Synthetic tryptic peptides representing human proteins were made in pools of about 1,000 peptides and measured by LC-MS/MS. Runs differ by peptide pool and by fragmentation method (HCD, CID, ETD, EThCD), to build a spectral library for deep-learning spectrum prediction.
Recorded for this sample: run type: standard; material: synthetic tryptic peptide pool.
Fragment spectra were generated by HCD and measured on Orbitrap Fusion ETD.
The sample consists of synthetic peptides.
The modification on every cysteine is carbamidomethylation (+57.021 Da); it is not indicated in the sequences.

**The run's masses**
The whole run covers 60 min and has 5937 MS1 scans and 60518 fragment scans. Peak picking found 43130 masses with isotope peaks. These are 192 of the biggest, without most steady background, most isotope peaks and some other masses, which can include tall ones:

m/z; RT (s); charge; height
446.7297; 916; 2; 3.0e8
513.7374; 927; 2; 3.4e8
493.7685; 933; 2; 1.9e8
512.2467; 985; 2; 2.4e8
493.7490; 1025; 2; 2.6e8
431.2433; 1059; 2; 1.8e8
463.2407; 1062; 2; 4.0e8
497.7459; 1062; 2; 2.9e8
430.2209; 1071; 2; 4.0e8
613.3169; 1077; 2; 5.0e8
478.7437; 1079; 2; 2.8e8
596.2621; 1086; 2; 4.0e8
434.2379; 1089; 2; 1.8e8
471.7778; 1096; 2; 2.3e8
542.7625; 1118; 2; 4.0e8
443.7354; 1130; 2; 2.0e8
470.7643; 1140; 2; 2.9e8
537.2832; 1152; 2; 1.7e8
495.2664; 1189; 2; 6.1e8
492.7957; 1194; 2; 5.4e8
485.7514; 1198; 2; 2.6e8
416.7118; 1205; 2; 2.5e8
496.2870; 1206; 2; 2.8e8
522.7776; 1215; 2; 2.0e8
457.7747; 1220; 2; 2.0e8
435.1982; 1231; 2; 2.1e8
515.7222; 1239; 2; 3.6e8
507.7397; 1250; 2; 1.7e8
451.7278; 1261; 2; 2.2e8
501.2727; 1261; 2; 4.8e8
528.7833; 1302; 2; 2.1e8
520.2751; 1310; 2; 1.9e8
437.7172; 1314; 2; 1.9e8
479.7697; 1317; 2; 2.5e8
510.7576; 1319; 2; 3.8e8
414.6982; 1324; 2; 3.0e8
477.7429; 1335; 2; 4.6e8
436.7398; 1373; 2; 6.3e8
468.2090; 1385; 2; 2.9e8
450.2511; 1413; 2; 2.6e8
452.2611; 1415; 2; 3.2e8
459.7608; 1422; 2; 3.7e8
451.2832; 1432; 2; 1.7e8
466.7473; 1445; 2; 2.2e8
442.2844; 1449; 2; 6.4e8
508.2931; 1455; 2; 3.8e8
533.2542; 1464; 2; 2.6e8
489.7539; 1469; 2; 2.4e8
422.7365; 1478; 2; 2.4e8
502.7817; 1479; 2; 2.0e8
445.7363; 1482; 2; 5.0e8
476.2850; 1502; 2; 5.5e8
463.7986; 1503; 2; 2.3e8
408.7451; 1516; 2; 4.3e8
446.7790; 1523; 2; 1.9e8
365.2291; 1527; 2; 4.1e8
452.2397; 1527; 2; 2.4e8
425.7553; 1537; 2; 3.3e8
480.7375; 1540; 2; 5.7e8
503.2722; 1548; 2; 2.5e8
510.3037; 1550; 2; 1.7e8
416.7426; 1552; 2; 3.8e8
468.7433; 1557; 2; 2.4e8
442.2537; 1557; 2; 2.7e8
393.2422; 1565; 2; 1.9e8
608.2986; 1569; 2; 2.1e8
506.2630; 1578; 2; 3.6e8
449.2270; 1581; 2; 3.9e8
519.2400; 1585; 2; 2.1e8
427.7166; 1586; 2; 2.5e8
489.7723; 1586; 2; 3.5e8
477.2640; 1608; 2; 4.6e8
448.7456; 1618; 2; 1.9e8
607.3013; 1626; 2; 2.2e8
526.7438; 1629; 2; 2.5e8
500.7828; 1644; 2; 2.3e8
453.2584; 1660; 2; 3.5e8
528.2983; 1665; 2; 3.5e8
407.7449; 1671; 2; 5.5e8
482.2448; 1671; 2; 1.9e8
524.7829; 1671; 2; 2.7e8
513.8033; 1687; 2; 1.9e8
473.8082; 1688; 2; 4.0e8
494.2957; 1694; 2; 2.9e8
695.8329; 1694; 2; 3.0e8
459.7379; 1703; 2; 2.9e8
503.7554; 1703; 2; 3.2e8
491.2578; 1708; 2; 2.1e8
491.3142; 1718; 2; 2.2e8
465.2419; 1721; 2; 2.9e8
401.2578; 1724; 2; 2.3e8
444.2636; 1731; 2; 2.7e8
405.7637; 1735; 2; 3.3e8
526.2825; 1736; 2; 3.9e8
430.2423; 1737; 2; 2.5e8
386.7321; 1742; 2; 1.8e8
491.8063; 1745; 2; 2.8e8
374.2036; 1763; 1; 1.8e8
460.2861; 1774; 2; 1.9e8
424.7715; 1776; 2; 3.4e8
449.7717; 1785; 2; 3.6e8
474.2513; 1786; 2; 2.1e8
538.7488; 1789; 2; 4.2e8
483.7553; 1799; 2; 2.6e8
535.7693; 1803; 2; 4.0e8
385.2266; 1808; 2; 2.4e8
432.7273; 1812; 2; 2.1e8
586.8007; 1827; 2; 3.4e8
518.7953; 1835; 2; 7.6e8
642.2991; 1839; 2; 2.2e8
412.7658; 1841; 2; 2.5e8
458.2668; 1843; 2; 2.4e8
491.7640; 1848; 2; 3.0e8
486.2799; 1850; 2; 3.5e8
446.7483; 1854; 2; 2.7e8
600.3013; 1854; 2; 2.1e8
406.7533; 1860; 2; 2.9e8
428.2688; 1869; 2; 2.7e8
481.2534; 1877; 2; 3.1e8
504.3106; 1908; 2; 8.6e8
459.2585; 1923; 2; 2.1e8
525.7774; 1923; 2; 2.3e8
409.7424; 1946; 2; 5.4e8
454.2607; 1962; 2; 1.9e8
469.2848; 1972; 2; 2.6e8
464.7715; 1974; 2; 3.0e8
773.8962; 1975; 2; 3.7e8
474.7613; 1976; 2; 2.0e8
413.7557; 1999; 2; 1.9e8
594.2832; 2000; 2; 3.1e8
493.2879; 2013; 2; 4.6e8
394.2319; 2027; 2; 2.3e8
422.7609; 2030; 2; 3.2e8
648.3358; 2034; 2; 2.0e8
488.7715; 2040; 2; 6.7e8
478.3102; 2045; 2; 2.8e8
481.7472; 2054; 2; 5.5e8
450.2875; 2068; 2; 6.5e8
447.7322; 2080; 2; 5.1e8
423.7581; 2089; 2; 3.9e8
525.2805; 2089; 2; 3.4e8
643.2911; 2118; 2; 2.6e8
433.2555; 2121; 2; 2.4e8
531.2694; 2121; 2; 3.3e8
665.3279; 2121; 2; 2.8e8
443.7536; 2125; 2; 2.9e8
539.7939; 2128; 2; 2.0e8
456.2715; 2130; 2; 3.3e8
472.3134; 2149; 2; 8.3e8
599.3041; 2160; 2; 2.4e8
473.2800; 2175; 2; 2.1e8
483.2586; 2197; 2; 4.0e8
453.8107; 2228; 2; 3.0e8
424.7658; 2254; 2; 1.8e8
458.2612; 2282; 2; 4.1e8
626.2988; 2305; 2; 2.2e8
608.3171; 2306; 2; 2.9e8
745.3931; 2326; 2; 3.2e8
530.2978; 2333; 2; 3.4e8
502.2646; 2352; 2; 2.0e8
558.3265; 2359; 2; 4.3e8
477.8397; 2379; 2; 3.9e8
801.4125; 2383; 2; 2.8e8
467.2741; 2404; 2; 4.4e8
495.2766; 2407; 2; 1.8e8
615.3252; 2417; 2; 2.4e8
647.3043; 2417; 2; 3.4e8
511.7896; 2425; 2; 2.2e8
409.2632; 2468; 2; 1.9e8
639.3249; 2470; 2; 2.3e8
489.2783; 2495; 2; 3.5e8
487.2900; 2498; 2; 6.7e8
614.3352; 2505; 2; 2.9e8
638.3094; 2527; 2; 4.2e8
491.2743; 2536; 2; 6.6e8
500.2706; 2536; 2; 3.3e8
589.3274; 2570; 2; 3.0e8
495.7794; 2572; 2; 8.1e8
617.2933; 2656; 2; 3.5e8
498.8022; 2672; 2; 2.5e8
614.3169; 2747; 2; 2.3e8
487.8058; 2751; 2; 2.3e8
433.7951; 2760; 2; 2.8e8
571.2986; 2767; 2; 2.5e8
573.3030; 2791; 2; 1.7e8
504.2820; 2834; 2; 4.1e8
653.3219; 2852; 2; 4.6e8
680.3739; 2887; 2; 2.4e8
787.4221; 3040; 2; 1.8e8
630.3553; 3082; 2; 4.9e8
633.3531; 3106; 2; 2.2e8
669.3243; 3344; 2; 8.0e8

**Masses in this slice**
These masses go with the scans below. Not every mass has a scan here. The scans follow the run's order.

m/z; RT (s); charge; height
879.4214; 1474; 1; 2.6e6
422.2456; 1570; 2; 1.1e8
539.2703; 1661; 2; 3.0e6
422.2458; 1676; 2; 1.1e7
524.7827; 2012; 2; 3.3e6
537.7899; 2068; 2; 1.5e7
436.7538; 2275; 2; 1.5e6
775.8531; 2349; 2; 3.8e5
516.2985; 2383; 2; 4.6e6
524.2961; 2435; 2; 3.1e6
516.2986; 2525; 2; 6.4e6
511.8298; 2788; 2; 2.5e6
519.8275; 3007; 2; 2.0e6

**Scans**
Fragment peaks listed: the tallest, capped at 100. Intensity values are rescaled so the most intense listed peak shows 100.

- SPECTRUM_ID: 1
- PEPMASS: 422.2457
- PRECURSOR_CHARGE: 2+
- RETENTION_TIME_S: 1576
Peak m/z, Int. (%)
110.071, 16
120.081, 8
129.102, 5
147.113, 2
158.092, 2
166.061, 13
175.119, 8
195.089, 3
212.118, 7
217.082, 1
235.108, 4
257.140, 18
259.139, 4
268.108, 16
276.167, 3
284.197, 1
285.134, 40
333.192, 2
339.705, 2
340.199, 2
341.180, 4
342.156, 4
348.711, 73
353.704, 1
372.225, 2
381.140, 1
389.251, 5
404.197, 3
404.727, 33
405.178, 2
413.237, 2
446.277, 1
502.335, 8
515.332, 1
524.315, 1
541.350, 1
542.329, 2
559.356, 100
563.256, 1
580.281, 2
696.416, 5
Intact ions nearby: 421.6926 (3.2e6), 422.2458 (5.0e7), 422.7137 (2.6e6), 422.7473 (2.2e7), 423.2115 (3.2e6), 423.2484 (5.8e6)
Suggested sequence: FHGLLTR [0.99]
Labelled peaks: 110.071 [immonium H]; 120.081 [immonium F]; 158.092 [y1-NH3]; 175.119 [y1]; 195.089 [internal HG]; 257.140 [a2]; 259.139 [y2-NH3]; 276.167 [y2]; 284.197 [internal GLL]; 285.134 [b2]; 339.705 [y6-H2O²⁺]; 340.199 [y6-NH3²⁺]; 342.156 [b3]; 348.711 [y6²⁺]; 372.225 [y3-NH3]; 389.251 [y3]; 413.237 [prec-H2O²⁺]; 502.335 [y4]; 541.350 [y5-H2O]; 542.329 [y5-NH3]; 559.356 [y5]; 696.416 [y6]

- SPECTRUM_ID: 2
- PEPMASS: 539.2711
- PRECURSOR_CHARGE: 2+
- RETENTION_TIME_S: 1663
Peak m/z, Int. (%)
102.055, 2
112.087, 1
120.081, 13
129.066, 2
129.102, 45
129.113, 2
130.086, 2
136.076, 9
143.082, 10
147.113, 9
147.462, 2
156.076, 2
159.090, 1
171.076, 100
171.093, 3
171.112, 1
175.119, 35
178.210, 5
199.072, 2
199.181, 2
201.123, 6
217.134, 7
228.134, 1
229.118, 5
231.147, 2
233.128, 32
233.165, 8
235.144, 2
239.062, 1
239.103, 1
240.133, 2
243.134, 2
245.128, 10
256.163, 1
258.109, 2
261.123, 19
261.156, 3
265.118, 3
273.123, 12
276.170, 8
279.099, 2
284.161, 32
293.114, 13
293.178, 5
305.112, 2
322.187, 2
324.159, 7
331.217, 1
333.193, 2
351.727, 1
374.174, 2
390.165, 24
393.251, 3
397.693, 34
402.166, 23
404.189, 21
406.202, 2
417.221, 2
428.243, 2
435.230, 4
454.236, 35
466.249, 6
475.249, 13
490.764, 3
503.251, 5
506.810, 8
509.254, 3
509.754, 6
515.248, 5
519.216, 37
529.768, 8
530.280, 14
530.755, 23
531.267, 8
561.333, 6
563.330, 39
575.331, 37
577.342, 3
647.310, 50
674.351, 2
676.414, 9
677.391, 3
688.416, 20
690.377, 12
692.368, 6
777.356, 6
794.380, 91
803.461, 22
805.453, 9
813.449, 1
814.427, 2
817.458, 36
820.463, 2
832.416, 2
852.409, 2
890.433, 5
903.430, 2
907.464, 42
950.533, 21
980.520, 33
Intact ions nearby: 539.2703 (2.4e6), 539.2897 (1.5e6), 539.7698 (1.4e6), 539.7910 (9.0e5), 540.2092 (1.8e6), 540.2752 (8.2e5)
Suggested sequence: [Acetyl]-QIFKDNDR [0.90]
Labelled peaks: 112.087 [immonium R-NH3]; 120.081 [immonium F]; 129.113 [immonium R]; 143.082 [a1]; 171.076 [b1]; 175.119 [y1]; 256.163 [a2]; 273.123 [y2-NH3]; 276.170 [internal FK]; 284.161 [b2]; 324.159 [y5²⁺]; 397.693 [y6²⁺]; 404.189 [y3]; 454.236 [y7²⁺]; 519.216 [y4]; 530.755 [prec-NH3²⁺]; 647.310 [y5]; 674.351 [b5]; 777.356 [y6-NH3]; 794.380 [y6]; 890.433 [y7-NH3]; 903.430 [b7]; 907.464 [y7]

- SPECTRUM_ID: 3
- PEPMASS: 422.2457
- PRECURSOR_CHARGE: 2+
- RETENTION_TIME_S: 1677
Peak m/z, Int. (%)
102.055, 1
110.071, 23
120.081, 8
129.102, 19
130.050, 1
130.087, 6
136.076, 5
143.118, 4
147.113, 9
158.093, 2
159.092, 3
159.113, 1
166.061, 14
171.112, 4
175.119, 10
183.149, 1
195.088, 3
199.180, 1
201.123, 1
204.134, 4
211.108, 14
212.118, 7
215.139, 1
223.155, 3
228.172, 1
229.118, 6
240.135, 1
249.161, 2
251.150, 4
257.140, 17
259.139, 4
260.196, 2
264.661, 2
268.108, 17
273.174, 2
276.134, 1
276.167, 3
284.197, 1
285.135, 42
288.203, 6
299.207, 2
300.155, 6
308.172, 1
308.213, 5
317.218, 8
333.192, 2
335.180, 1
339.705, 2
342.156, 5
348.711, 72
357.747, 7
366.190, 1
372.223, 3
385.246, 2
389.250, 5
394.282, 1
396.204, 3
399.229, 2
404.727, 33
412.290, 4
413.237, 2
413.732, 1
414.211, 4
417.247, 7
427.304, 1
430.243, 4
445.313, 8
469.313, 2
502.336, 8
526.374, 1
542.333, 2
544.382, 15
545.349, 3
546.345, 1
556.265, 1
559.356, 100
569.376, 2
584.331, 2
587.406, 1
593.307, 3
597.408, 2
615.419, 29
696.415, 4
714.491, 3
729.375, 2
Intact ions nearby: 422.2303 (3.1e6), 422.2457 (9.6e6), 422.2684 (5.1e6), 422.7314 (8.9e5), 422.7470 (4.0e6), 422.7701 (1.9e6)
Same precursor as scan 1, but 2 min later. The peaks in common include scan 1's b3, y1, y2, y3, y4, y5, y6 and y6²⁺.
Suggested sequence: FHGLLTR [0.99]
Labelled peaks: 110.071 [immonium H]; 120.081 [immonium F]; 143.118 [internal GL-CO]; 158.093 [y1-NH3]; 171.112 [internal GL]; 175.119 [y1]; 195.088 [internal HG]; 215.139 [internal LT]; 257.140 [a2]; 259.139 [y2-NH3]; 276.167 [y2]; 284.197 [internal GLL]; 285.135 [b2]; 308.172 [internal HGL]; 339.705 [y6-H2O²⁺]; 342.156 [b3]; 348.711 [y6²⁺]; 372.223 [y3-NH3]; 385.246 [internal GLLT]; 389.250 [y3]; 413.237 [prec-H2O²⁺]; 413.732 [prec-NH3²⁺]; 502.336 [y4]; 542.333 [y5-NH3]; 559.356 [y5]; 696.415 [y6]

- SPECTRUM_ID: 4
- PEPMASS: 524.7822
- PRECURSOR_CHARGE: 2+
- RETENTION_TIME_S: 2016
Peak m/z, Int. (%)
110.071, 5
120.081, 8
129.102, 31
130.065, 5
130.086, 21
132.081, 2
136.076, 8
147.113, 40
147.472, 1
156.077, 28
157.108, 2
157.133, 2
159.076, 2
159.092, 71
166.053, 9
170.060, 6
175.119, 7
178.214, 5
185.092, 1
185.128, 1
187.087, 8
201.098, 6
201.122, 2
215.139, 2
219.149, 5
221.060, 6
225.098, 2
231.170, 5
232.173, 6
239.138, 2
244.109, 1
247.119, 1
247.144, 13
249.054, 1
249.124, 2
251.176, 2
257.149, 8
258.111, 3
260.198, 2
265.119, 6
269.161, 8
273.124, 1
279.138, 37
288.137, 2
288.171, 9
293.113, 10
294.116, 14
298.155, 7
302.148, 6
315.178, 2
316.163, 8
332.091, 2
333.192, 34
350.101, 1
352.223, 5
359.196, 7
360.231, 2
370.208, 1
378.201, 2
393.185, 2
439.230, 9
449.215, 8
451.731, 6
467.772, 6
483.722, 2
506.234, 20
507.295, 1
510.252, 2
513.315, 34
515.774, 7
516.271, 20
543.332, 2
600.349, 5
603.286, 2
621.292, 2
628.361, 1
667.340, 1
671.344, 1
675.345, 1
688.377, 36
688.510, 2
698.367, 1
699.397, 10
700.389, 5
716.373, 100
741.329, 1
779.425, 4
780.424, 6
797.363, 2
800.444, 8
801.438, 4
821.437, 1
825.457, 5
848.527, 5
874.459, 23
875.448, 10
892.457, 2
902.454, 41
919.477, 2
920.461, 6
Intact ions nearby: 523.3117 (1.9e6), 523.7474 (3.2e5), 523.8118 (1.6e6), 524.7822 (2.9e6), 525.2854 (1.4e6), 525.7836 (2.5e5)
Suggested sequence: RYEGPLWK [0.95]
Labelled peaks: 129.102 [y1-H2O]; 130.086 [y1-NH3]; 136.076 [immonium Y]; 147.113 [y1]; 159.092 [immonium W]; 265.119 [internal YE-CO]; 293.113 [internal YE]; 302.148 [b5²⁺]; 316.163 [y2-NH3]; 333.192 [y2]; 449.215 [b3]; 451.731 [b7²⁺]; 506.234 [b4]; 515.774 [prec-H2O²⁺]; 516.271 [prec-NH3²⁺]; 543.332 [y4]; 600.349 [y5]; 603.286 [b5]; 688.377 [a6]; 698.367 [b6-H2O]; 716.373 [b6]; 874.459 [a7]; 892.457 [y7]; 902.454 [b7]

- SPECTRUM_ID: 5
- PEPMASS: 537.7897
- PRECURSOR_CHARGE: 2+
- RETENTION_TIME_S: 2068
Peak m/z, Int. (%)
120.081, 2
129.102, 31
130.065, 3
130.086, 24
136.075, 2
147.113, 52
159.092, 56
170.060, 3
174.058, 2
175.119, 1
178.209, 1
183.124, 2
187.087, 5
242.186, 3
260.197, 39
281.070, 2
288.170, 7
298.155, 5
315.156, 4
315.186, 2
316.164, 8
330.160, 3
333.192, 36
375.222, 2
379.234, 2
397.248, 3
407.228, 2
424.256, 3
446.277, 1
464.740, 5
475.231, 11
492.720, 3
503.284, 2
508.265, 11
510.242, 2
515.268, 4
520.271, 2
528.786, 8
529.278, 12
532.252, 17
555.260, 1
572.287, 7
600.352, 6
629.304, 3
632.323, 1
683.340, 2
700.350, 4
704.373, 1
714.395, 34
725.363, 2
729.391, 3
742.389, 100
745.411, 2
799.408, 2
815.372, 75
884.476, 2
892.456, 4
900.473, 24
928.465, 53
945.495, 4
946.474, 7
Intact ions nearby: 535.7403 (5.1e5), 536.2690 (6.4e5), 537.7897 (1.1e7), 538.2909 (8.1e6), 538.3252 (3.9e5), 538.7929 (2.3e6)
Against scan 4, the neutral mass is about 26.02 Da heavier. Recurring here: scan 4's y1, y2, y5 and y7. Moved by the same mass, divided by the ion's charge: scan 4's b3 to 475.231, b4 to 532.252, b5 to 629.304, b5²⁺ to 315.156, b6 to 742.389.
Suggested sequence: [Delta:H(2)C(2)]-RYEGPLWK [0.80]
Labelled peaks: 129.102 [y1-H2O]; 130.086 [y1-NH3]; 136.075 [immonium Y]; 147.113 [y1]; 159.092 [immonium W]; 183.124 [b1]; 315.156 [b5²⁺]; 316.164 [y2-NH3]; 333.192 [y2]; 446.277 [y3]; 464.740 [b7²⁺]; 475.231 [b3]; 528.786 [prec-H2O²⁺]; 529.278 [prec-NH3²⁺]; 532.252 [b4]; 600.352 [y5]; 629.304 [b5]; 714.395 [a6]; 725.363 [b6-NH3]; 729.391 [y6]; 742.389 [b6]; 892.456 [y7]; 900.473 [a7]; 928.465 [b7]

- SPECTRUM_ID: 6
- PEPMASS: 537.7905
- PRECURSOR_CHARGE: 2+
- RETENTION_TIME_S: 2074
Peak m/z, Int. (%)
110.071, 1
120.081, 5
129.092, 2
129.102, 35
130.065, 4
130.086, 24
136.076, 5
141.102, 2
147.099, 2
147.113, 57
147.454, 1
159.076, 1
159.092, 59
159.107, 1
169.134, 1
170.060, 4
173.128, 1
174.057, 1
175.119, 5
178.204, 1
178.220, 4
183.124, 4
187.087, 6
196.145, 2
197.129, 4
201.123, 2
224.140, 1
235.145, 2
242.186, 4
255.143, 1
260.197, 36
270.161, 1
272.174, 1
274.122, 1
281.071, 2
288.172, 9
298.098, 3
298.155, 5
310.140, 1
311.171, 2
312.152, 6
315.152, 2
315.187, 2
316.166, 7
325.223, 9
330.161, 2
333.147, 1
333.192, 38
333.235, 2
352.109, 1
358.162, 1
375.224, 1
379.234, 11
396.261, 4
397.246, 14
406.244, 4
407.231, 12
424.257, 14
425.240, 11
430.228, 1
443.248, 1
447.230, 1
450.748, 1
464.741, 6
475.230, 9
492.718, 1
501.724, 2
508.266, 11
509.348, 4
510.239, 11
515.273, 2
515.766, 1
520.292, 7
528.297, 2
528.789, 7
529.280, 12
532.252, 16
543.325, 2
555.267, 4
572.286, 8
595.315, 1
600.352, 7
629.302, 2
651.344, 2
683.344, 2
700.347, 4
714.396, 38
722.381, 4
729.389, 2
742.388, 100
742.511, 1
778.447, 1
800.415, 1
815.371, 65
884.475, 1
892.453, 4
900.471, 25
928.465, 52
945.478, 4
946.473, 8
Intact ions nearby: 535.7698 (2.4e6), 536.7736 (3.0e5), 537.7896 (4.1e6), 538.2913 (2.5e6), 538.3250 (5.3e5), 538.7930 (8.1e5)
Relative to scan 4, the neutral mass is about 26.02 Da heavier. The peaks in common include scan 4's y1, y2, y4, y5 and y7. Shifted by that mass, divided by the ion's charge: that scan's b3 to 475.230, b4 to 532.252, b5 to 629.302, b5²⁺ to 315.152, b6 to 742.388.
Suggested sequence: [Delta:H(2)C(2)]-RYEGPLWK [0.80]
Labelled peaks: 129.102 [y1-H2O]; 130.086 [y1-NH3]; 136.076 [immonium Y]; 147.113 [y1]; 159.092 [immonium W]; 183.124 [b1]; 315.152 [b5²⁺]; 316.166 [y2-NH3]; 333.192 [y2]; 447.230 [a3]; 464.741 [b7²⁺]; 475.230 [b3]; 528.789 [prec-H2O²⁺]; 529.280 [prec-NH3²⁺]; 532.252 [b4]; 543.325 [y4]; 600.352 [y5]; 629.302 [b5]; 714.396 [a6]; 729.389 [y6]; 742.388 [b6]; 892.453 [y7]; 900.471 [a7]; 928.465 [b7]

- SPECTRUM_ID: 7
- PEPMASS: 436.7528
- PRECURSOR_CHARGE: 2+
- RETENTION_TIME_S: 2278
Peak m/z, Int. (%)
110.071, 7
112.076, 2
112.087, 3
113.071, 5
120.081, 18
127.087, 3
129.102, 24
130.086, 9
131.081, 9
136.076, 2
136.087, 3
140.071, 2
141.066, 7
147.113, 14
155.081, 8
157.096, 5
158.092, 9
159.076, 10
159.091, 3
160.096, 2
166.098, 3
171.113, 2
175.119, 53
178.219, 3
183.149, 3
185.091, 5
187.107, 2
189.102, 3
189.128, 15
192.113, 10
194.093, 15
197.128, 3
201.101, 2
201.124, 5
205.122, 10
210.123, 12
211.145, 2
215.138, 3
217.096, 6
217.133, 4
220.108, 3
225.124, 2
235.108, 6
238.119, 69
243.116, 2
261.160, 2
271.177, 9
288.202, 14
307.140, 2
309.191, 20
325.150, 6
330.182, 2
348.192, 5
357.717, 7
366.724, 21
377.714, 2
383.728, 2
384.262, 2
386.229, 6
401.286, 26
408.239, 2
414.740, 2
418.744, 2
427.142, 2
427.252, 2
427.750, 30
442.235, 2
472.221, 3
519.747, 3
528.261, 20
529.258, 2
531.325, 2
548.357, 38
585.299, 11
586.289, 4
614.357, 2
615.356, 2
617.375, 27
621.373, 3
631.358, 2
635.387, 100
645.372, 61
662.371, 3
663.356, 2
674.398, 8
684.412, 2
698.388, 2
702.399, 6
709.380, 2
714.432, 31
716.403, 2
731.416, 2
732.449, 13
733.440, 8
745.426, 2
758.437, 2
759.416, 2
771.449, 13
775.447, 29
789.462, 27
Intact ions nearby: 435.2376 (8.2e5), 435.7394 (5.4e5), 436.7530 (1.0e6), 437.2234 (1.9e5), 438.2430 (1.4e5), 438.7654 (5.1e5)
Suggested sequence: T[Dehydrated]GPSFLLR [0.40]; else TGPS[Dehydrated]FLLR [0.35]
Positional isomers that this scan does not fully resolve.
Labelled peaks, assuming the first: 112.087 [immonium R-NH3]; 113.071 [a2]; 120.081 [immonium F]; 127.087 [internal GP-CO]; 141.066 [b2]; 155.081 [internal GP]; 157.096 [internal PS-CO]; 158.092 [y1-NH3]; 175.119 [y1]; 185.091 [internal PS]; 210.123 [a3]; 217.096 [internal SF-H2O]; 220.108 [b3-H2O]; 235.108 [internal SF]; 238.119 [b3]; 261.160 [internal FL]; 271.177 [y2-NH3]; 288.202 [y2]; 307.140 [b4-H2O]; 309.191 [y5-H2O²⁺]; 325.150 [b4]; 330.182 [internal SFL-H2O]; 348.192 [internal SFL]; 357.717 [y6-H2O²⁺]; 366.724 [y6²⁺]; 384.262 [y3-NH3]; 386.229 [y7-H2O²⁺]; 401.286 [y3]; 427.750 [prec-H2O²⁺]; 472.221 [b5]; 531.325 [y4-NH3]; 548.357 [y4]; 585.299 [b6]; 617.375 [y5-H2O]; 635.387 [y5]; 698.388 [b7]; 714.432 [y6-H2O]; 771.449 [y7-H2O]; 789.462 [y7]

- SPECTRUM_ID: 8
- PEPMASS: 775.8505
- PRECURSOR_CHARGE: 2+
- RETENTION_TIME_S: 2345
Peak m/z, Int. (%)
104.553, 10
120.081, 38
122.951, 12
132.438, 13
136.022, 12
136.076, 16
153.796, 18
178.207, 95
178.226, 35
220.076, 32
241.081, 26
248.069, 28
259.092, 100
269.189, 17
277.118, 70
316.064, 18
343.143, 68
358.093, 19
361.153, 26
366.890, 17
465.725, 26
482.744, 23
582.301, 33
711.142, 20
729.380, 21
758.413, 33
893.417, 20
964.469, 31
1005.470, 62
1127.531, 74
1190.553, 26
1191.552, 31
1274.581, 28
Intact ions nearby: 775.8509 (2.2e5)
Suggested sequence: CSLGQPHIAYFEE [0.99]
Labelled peaks: 120.081 [immonium F]; 136.076 [immonium Y]; 220.076 [a2]; 248.069 [b2]; 259.092 [y2-H2O]; 277.118 [internal FE]; 343.143 [b3-H2O]; 361.153 [b3]; 482.744 [b9²⁺]; 582.301 [internal PHIAY]; 893.417 [b8]; 964.469 [b9]; 1005.470 [y8]; 1127.531 [b10]; 1190.553 [y10]; 1191.552 [y10 13C]; 1274.581 [b11]

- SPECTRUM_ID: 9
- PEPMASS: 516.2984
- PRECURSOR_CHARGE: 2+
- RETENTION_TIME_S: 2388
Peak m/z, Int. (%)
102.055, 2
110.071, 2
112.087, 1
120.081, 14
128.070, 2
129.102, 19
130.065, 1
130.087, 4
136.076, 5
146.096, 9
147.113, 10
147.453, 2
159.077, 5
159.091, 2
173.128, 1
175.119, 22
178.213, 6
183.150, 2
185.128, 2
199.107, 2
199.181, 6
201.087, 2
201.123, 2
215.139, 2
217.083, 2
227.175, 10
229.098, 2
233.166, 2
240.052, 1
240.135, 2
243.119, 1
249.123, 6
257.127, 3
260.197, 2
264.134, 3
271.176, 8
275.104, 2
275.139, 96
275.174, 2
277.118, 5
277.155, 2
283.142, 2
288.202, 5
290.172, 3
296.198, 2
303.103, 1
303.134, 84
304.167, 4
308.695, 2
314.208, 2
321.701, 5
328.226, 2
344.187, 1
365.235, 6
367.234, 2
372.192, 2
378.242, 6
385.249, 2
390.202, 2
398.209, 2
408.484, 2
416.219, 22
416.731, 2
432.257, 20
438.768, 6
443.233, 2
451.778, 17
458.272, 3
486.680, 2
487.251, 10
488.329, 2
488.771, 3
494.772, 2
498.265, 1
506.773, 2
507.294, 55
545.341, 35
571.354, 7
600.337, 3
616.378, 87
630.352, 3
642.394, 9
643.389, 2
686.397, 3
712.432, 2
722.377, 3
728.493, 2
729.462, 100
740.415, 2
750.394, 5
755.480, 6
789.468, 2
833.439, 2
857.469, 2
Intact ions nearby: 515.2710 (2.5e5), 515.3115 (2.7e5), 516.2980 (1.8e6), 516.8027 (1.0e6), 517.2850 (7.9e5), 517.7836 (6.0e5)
Suggested sequence: [Delta:H(2)C(2)]-EFLALKER [0.80]
Labelled peaks: 102.055 [immonium E]; 112.087 [immonium R-NH3]; 120.081 [immonium F]; 128.070 [a1]; 175.119 [y1]; 185.128 [internal LA]; 275.139 [a2]; 303.134 [b2]; 308.695 [y5²⁺]; 365.235 [y6²⁺]; 398.209 [b3-H2O]; 416.219 [b3]; 432.257 [y3]; 438.768 [y7²⁺]; 487.251 [b4]; 507.294 [prec-H2O²⁺]; 545.341 [y4]; 600.337 [b5]; 616.378 [y5]; 712.432 [y6-NH3]; 729.462 [y6]; 857.469 [b7]

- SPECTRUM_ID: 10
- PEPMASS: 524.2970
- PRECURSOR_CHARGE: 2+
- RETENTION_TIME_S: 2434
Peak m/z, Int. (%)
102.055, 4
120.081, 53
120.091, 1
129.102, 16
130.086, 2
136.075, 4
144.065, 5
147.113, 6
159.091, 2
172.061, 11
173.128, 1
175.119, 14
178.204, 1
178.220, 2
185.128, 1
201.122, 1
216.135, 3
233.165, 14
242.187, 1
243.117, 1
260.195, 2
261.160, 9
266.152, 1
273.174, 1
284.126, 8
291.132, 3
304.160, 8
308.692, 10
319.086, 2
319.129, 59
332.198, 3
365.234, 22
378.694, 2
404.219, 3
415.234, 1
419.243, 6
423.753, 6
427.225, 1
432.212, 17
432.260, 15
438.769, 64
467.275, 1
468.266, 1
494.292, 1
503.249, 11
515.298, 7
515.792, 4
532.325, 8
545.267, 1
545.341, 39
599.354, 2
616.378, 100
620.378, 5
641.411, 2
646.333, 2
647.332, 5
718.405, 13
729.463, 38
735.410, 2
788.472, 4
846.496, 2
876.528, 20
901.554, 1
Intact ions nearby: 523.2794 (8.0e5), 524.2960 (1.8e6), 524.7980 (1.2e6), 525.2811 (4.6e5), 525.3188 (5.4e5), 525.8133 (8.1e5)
Suggested sequence: [Acetyl]-EFLALKER [0.90]
Labelled peaks: 102.055 [immonium E]; 120.081 [immonium F]; 144.065 [a1]; 172.061 [b1]; 175.119 [y1]; 185.128 [internal LA]; 233.165 [internal FL-CO]; 242.187 [internal LK]; 261.160 [internal FL]; 273.174 [y4²⁺]; 291.132 [a2]; 304.160 [y2]; 308.692 [y5²⁺]; 319.129 [b2]; 332.198 [internal FLA]; 365.234 [y6²⁺]; 404.219 [a3]; 415.234 [y3-NH3]; 432.212 [b3]; 432.260 [y3]; 438.769 [y7²⁺]; 503.249 [b4]; 545.341 [y4]; 599.354 [y5-NH3]; 616.378 [y5]; 729.463 [y6]; 876.528 [y7]

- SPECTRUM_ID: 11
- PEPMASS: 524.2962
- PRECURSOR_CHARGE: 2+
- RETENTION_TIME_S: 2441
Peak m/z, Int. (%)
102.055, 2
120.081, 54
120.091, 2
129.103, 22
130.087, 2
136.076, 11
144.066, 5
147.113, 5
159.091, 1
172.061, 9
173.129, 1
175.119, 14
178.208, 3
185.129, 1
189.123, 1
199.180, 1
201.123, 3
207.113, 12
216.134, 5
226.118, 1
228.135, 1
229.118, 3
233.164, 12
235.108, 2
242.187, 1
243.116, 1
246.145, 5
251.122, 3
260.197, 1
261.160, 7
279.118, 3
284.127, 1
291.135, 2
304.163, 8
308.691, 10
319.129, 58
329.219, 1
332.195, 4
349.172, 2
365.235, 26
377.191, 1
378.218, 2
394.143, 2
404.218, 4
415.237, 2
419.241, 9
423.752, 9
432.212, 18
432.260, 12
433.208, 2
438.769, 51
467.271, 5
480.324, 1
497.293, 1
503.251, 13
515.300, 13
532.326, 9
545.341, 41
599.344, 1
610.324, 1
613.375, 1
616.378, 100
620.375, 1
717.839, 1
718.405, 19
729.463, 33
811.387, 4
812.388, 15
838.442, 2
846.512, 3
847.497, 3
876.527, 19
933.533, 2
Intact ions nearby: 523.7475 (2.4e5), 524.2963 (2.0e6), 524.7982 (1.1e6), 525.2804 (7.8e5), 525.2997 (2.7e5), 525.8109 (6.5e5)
Same precursor as scan 10 and at about the same time. The peaks in common include scan 10's y3, y4, y5, y5²⁺, y6, y6²⁺, y7 and y7²⁺.
Suggested sequence: [Acetyl]-EFLALKER [0.90]
Labelled peaks: 102.055 [immonium E]; 120.081 [immonium F]; 144.066 [a1]; 172.061 [b1]; 175.119 [y1]; 185.129 [internal LA]; 233.164 [internal FL-CO]; 242.187 [internal LK]; 261.160 [internal FL]; 291.135 [a2]; 304.163 [y2]; 308.691 [y5²⁺]; 319.129 [b2]; 332.195 [internal FLA]; 365.235 [y6²⁺]; 404.218 [a3]; 432.212 [b3]; 432.260 [y3]; 438.769 [y7²⁺]; 503.251 [b4]; 545.341 [y4]; 616.378 [y5]; 729.463 [y6]; 876.527 [y7]

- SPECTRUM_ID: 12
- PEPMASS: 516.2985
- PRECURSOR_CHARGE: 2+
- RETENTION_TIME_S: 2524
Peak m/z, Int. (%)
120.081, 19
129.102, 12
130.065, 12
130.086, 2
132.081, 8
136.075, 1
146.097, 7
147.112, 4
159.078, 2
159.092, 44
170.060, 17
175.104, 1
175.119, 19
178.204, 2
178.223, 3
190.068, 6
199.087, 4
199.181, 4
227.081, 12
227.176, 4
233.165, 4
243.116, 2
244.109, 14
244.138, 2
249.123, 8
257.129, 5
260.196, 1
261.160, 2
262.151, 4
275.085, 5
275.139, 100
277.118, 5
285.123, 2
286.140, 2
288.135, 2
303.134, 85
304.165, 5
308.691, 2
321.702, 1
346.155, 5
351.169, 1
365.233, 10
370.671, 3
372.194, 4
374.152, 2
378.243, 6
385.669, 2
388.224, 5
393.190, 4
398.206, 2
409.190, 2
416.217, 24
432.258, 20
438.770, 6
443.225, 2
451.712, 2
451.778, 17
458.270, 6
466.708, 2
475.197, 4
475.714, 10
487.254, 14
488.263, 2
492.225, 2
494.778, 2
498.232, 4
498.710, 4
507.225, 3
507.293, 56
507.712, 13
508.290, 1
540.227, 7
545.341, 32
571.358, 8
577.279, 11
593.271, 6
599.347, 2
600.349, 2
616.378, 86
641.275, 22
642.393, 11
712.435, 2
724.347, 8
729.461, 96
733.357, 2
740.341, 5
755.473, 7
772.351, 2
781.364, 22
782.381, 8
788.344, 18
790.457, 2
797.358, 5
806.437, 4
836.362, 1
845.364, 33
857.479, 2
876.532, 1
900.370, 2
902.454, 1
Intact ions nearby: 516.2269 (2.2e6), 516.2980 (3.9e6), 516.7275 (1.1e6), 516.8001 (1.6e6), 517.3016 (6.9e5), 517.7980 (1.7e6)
Against scan 11, the neutral mass is about 16.00 Da lighter. Recurring here: scan 11's y3, y4, y5, y5²⁺, y6, y6²⁺, y7 and y7²⁺. Shifted by that mass: that scan's b2 to 303.134, b3 to 416.217, b4 to 487.254.
Suggested sequence: [Delta:H(2)C(2)]-EFLALKER [0.85]
Labelled peaks: 120.081 [immonium F]; 175.119 [y1]; 233.165 [internal FL-CO]; 261.160 [internal FL]; 275.139 [a2]; 285.123 [b2-H2O]; 303.134 [b2]; 304.165 [y2]; 308.691 [y5²⁺]; 365.233 [y6²⁺]; 388.224 [a3]; 398.206 [b3-H2O]; 416.217 [b3]; 432.258 [y3]; 438.770 [y7²⁺]; 487.254 [b4]; 507.293 [prec-H2O²⁺]; 545.341 [y4]; 599.347 [y5-NH3]; 616.378 [y5]; 712.435 [y6-NH3]; 729.461 [y6]; 857.479 [b7]; 876.532 [y7]

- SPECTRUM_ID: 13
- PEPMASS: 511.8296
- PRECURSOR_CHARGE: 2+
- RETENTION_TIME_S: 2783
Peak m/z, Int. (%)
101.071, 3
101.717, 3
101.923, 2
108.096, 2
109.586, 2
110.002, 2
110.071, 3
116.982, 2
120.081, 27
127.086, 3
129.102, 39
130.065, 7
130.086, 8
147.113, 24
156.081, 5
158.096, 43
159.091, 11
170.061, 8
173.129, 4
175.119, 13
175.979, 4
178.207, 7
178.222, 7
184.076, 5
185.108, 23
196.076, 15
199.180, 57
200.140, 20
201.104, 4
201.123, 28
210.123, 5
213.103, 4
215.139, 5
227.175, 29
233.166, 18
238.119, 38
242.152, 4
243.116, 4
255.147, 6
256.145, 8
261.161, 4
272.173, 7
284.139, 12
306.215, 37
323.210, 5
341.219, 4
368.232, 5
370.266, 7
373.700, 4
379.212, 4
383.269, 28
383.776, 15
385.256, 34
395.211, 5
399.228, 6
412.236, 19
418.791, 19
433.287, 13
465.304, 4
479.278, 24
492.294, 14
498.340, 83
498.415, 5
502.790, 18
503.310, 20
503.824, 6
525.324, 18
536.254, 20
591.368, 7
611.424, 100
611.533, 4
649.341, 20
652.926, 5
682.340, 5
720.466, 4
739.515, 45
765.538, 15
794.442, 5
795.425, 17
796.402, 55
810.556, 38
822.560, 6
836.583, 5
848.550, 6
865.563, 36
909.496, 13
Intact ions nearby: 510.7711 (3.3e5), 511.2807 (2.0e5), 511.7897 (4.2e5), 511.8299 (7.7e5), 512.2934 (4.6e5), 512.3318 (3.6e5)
Suggested sequence: [Delta:H(2)C(2)]-WAKIILPR [0.90]
Labelled peaks: 159.091 [immonium W]; 175.119 [y1]; 185.108 [a1]; 213.103 [b1]; 255.147 [y2-NH3]; 256.145 [a2]; 272.173 [y2]; 284.139 [b2]; 306.215 [y5²⁺]; 368.232 [y3-NH3]; 370.266 [y6²⁺]; 385.256 [y3]; 395.211 [b3-NH3]; 412.236 [b3]; 498.340 [y4]; 503.310 [prec-NH3²⁺]; 525.324 [b4]; 611.424 [y5]; 739.515 [y6]; 810.556 [y7]; 848.550 [b7]

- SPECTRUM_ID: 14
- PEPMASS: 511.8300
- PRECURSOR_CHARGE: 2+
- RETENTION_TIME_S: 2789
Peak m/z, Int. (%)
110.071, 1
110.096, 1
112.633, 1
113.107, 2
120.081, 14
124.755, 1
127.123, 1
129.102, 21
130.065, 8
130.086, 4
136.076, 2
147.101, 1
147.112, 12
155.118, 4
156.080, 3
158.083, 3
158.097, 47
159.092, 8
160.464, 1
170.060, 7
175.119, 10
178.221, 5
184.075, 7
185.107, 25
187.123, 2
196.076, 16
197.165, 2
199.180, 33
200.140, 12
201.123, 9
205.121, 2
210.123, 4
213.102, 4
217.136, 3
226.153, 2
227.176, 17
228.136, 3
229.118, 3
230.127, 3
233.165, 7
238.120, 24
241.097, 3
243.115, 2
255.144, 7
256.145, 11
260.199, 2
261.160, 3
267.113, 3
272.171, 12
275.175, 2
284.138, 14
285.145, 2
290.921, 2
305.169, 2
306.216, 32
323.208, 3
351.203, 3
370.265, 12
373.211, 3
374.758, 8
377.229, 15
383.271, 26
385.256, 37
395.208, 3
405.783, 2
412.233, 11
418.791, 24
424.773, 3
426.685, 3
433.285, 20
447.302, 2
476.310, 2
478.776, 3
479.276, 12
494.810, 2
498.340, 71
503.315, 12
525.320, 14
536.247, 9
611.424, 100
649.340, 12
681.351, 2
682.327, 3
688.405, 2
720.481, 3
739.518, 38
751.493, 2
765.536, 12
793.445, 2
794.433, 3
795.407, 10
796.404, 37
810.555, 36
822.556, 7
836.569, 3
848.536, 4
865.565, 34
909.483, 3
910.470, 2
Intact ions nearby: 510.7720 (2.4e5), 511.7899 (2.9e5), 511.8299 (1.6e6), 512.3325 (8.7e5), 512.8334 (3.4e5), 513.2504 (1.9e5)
The same precursor as scan 13 and at about the same time. The peaks in common include that scan's y2, y3, y4, y5, y5²⁺, y6, y6²⁺ and y7.
Suggested sequence: [Delta:H(2)C(2)]-WAKIILPR [0.80]
Labelled peaks: 159.092 [immonium W]; 175.119 [y1]; 185.107 [a1]; 199.180 [internal II-CO]; 200.140 [internal AK]; 213.102 [b1]; 227.176 [internal II]; 255.144 [y2-NH3]; 256.145 [a2]; 272.171 [y2]; 284.138 [b2]; 306.216 [y5²⁺]; 370.265 [y6²⁺]; 385.256 [y3]; 395.208 [b3-NH3]; 405.783 [y7²⁺]; 412.233 [b3]; 424.773 [b7²⁺]; 498.340 [y4]; 503.315 [prec-NH3²⁺]; 525.320 [b4]; 611.424 [y5]; 739.518 [y6]; 751.493 [b6]; 810.555 [y7]; 848.536 [b7]

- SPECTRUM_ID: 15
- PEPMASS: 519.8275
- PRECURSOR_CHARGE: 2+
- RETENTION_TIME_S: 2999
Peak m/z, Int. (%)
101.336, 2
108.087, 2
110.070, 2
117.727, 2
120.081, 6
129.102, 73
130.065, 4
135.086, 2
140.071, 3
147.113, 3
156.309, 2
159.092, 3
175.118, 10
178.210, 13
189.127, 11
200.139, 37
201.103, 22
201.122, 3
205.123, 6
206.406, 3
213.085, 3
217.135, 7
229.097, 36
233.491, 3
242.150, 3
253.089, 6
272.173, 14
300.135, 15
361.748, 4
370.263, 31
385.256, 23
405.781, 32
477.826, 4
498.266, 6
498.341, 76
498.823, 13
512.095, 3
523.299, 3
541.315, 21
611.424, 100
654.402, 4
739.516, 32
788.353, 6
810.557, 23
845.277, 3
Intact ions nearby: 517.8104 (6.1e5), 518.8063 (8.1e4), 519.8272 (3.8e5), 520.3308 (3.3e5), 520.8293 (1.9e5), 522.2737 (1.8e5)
Against scan 13, the neutral mass is about 16.00 Da heavier. Recurring here: scan 13's y1, y2, y3, y4, y5, y6, y6²⁺ and y7. Shifted by that mass: scan 13's b1 to 229.097, b2 to 300.135, b4 to 541.315.
Suggested sequence: [Acetyl]-WAKIILPR [0.90]
Labelled peaks: 159.092 [immonium W]; 175.118 [y1]; 200.139 [internal AK]; 201.103 [a1]; 229.097 [b1]; 272.173 [y2]; 300.135 [b2]; 361.748 [y6-NH3²⁺]; 370.263 [y6²⁺]; 385.256 [y3]; 405.781 [y7²⁺]; 498.341 [y4]; 523.299 [b4-H2O]; 541.315 [b4]; 611.424 [y5]; 654.402 [b5]; 739.516 [y6]; 810.557 [y7]

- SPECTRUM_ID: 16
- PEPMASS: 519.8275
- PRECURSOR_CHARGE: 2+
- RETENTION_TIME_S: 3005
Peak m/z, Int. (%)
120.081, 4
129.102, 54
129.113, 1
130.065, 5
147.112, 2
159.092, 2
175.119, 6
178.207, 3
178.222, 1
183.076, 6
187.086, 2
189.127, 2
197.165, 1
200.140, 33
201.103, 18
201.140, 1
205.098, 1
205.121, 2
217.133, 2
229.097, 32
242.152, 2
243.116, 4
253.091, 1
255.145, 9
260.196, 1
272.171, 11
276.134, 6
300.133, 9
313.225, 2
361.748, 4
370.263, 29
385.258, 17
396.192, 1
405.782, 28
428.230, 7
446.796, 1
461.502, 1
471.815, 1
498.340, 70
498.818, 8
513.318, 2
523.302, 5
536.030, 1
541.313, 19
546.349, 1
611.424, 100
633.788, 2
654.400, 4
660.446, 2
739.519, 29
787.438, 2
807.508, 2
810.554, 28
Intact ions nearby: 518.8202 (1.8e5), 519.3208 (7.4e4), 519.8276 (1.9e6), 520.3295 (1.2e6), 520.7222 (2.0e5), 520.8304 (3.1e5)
The same precursor as scan 15 and at about the same time. The peaks in common include scan 15's y2, y3, y4, y5, y6, y6²⁺, y7 and y7²⁺.
Suggested sequence: [Acetyl]-WAKIILPR [0.90]
Labelled peaks: 129.113 [immonium R]; 159.092 [immonium W]; 175.119 [y1]; 200.140 [internal AK]; 201.103 [a1]; 229.097 [b1]; 255.145 [y2-NH3]; 272.171 [y2]; 300.133 [b2]; 313.225 [internal AKI]; 361.748 [y6-NH3²⁺]; 370.263 [y6²⁺]; 385.258 [y3]; 405.782 [y7²⁺]; 428.230 [b3]; 498.340 [y4]; 513.318 [a4]; 523.302 [b4-H2O]; 541.313 [b4]; 611.424 [y5]; 654.400 [b5]; 739.519 [y6]; 810.554 [y7]

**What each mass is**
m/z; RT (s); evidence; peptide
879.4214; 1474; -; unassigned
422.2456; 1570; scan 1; FHGLLTR
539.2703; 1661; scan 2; [Acetyl]-QIFKDNDR
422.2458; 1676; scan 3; FHGLLTR
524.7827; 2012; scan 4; RYEGPLWK
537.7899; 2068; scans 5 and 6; [Delta:H(2)C(2)]-RYEGPLWK (uncertain)
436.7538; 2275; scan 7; T[Dehydrated]GPSFLLR (only a guess)
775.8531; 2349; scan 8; CSLGQPHIAYFEE
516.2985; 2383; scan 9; [Delta:H(2)C(2)]-EFLALKER (uncertain)
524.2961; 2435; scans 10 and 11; [Acetyl]-EFLALKER
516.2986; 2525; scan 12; [Delta:H(2)C(2)]-EFLALKER
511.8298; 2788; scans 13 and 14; [Delta:H(2)C(2)]-WAKIILPR
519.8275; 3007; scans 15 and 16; [Acetyl]-WAKIILPR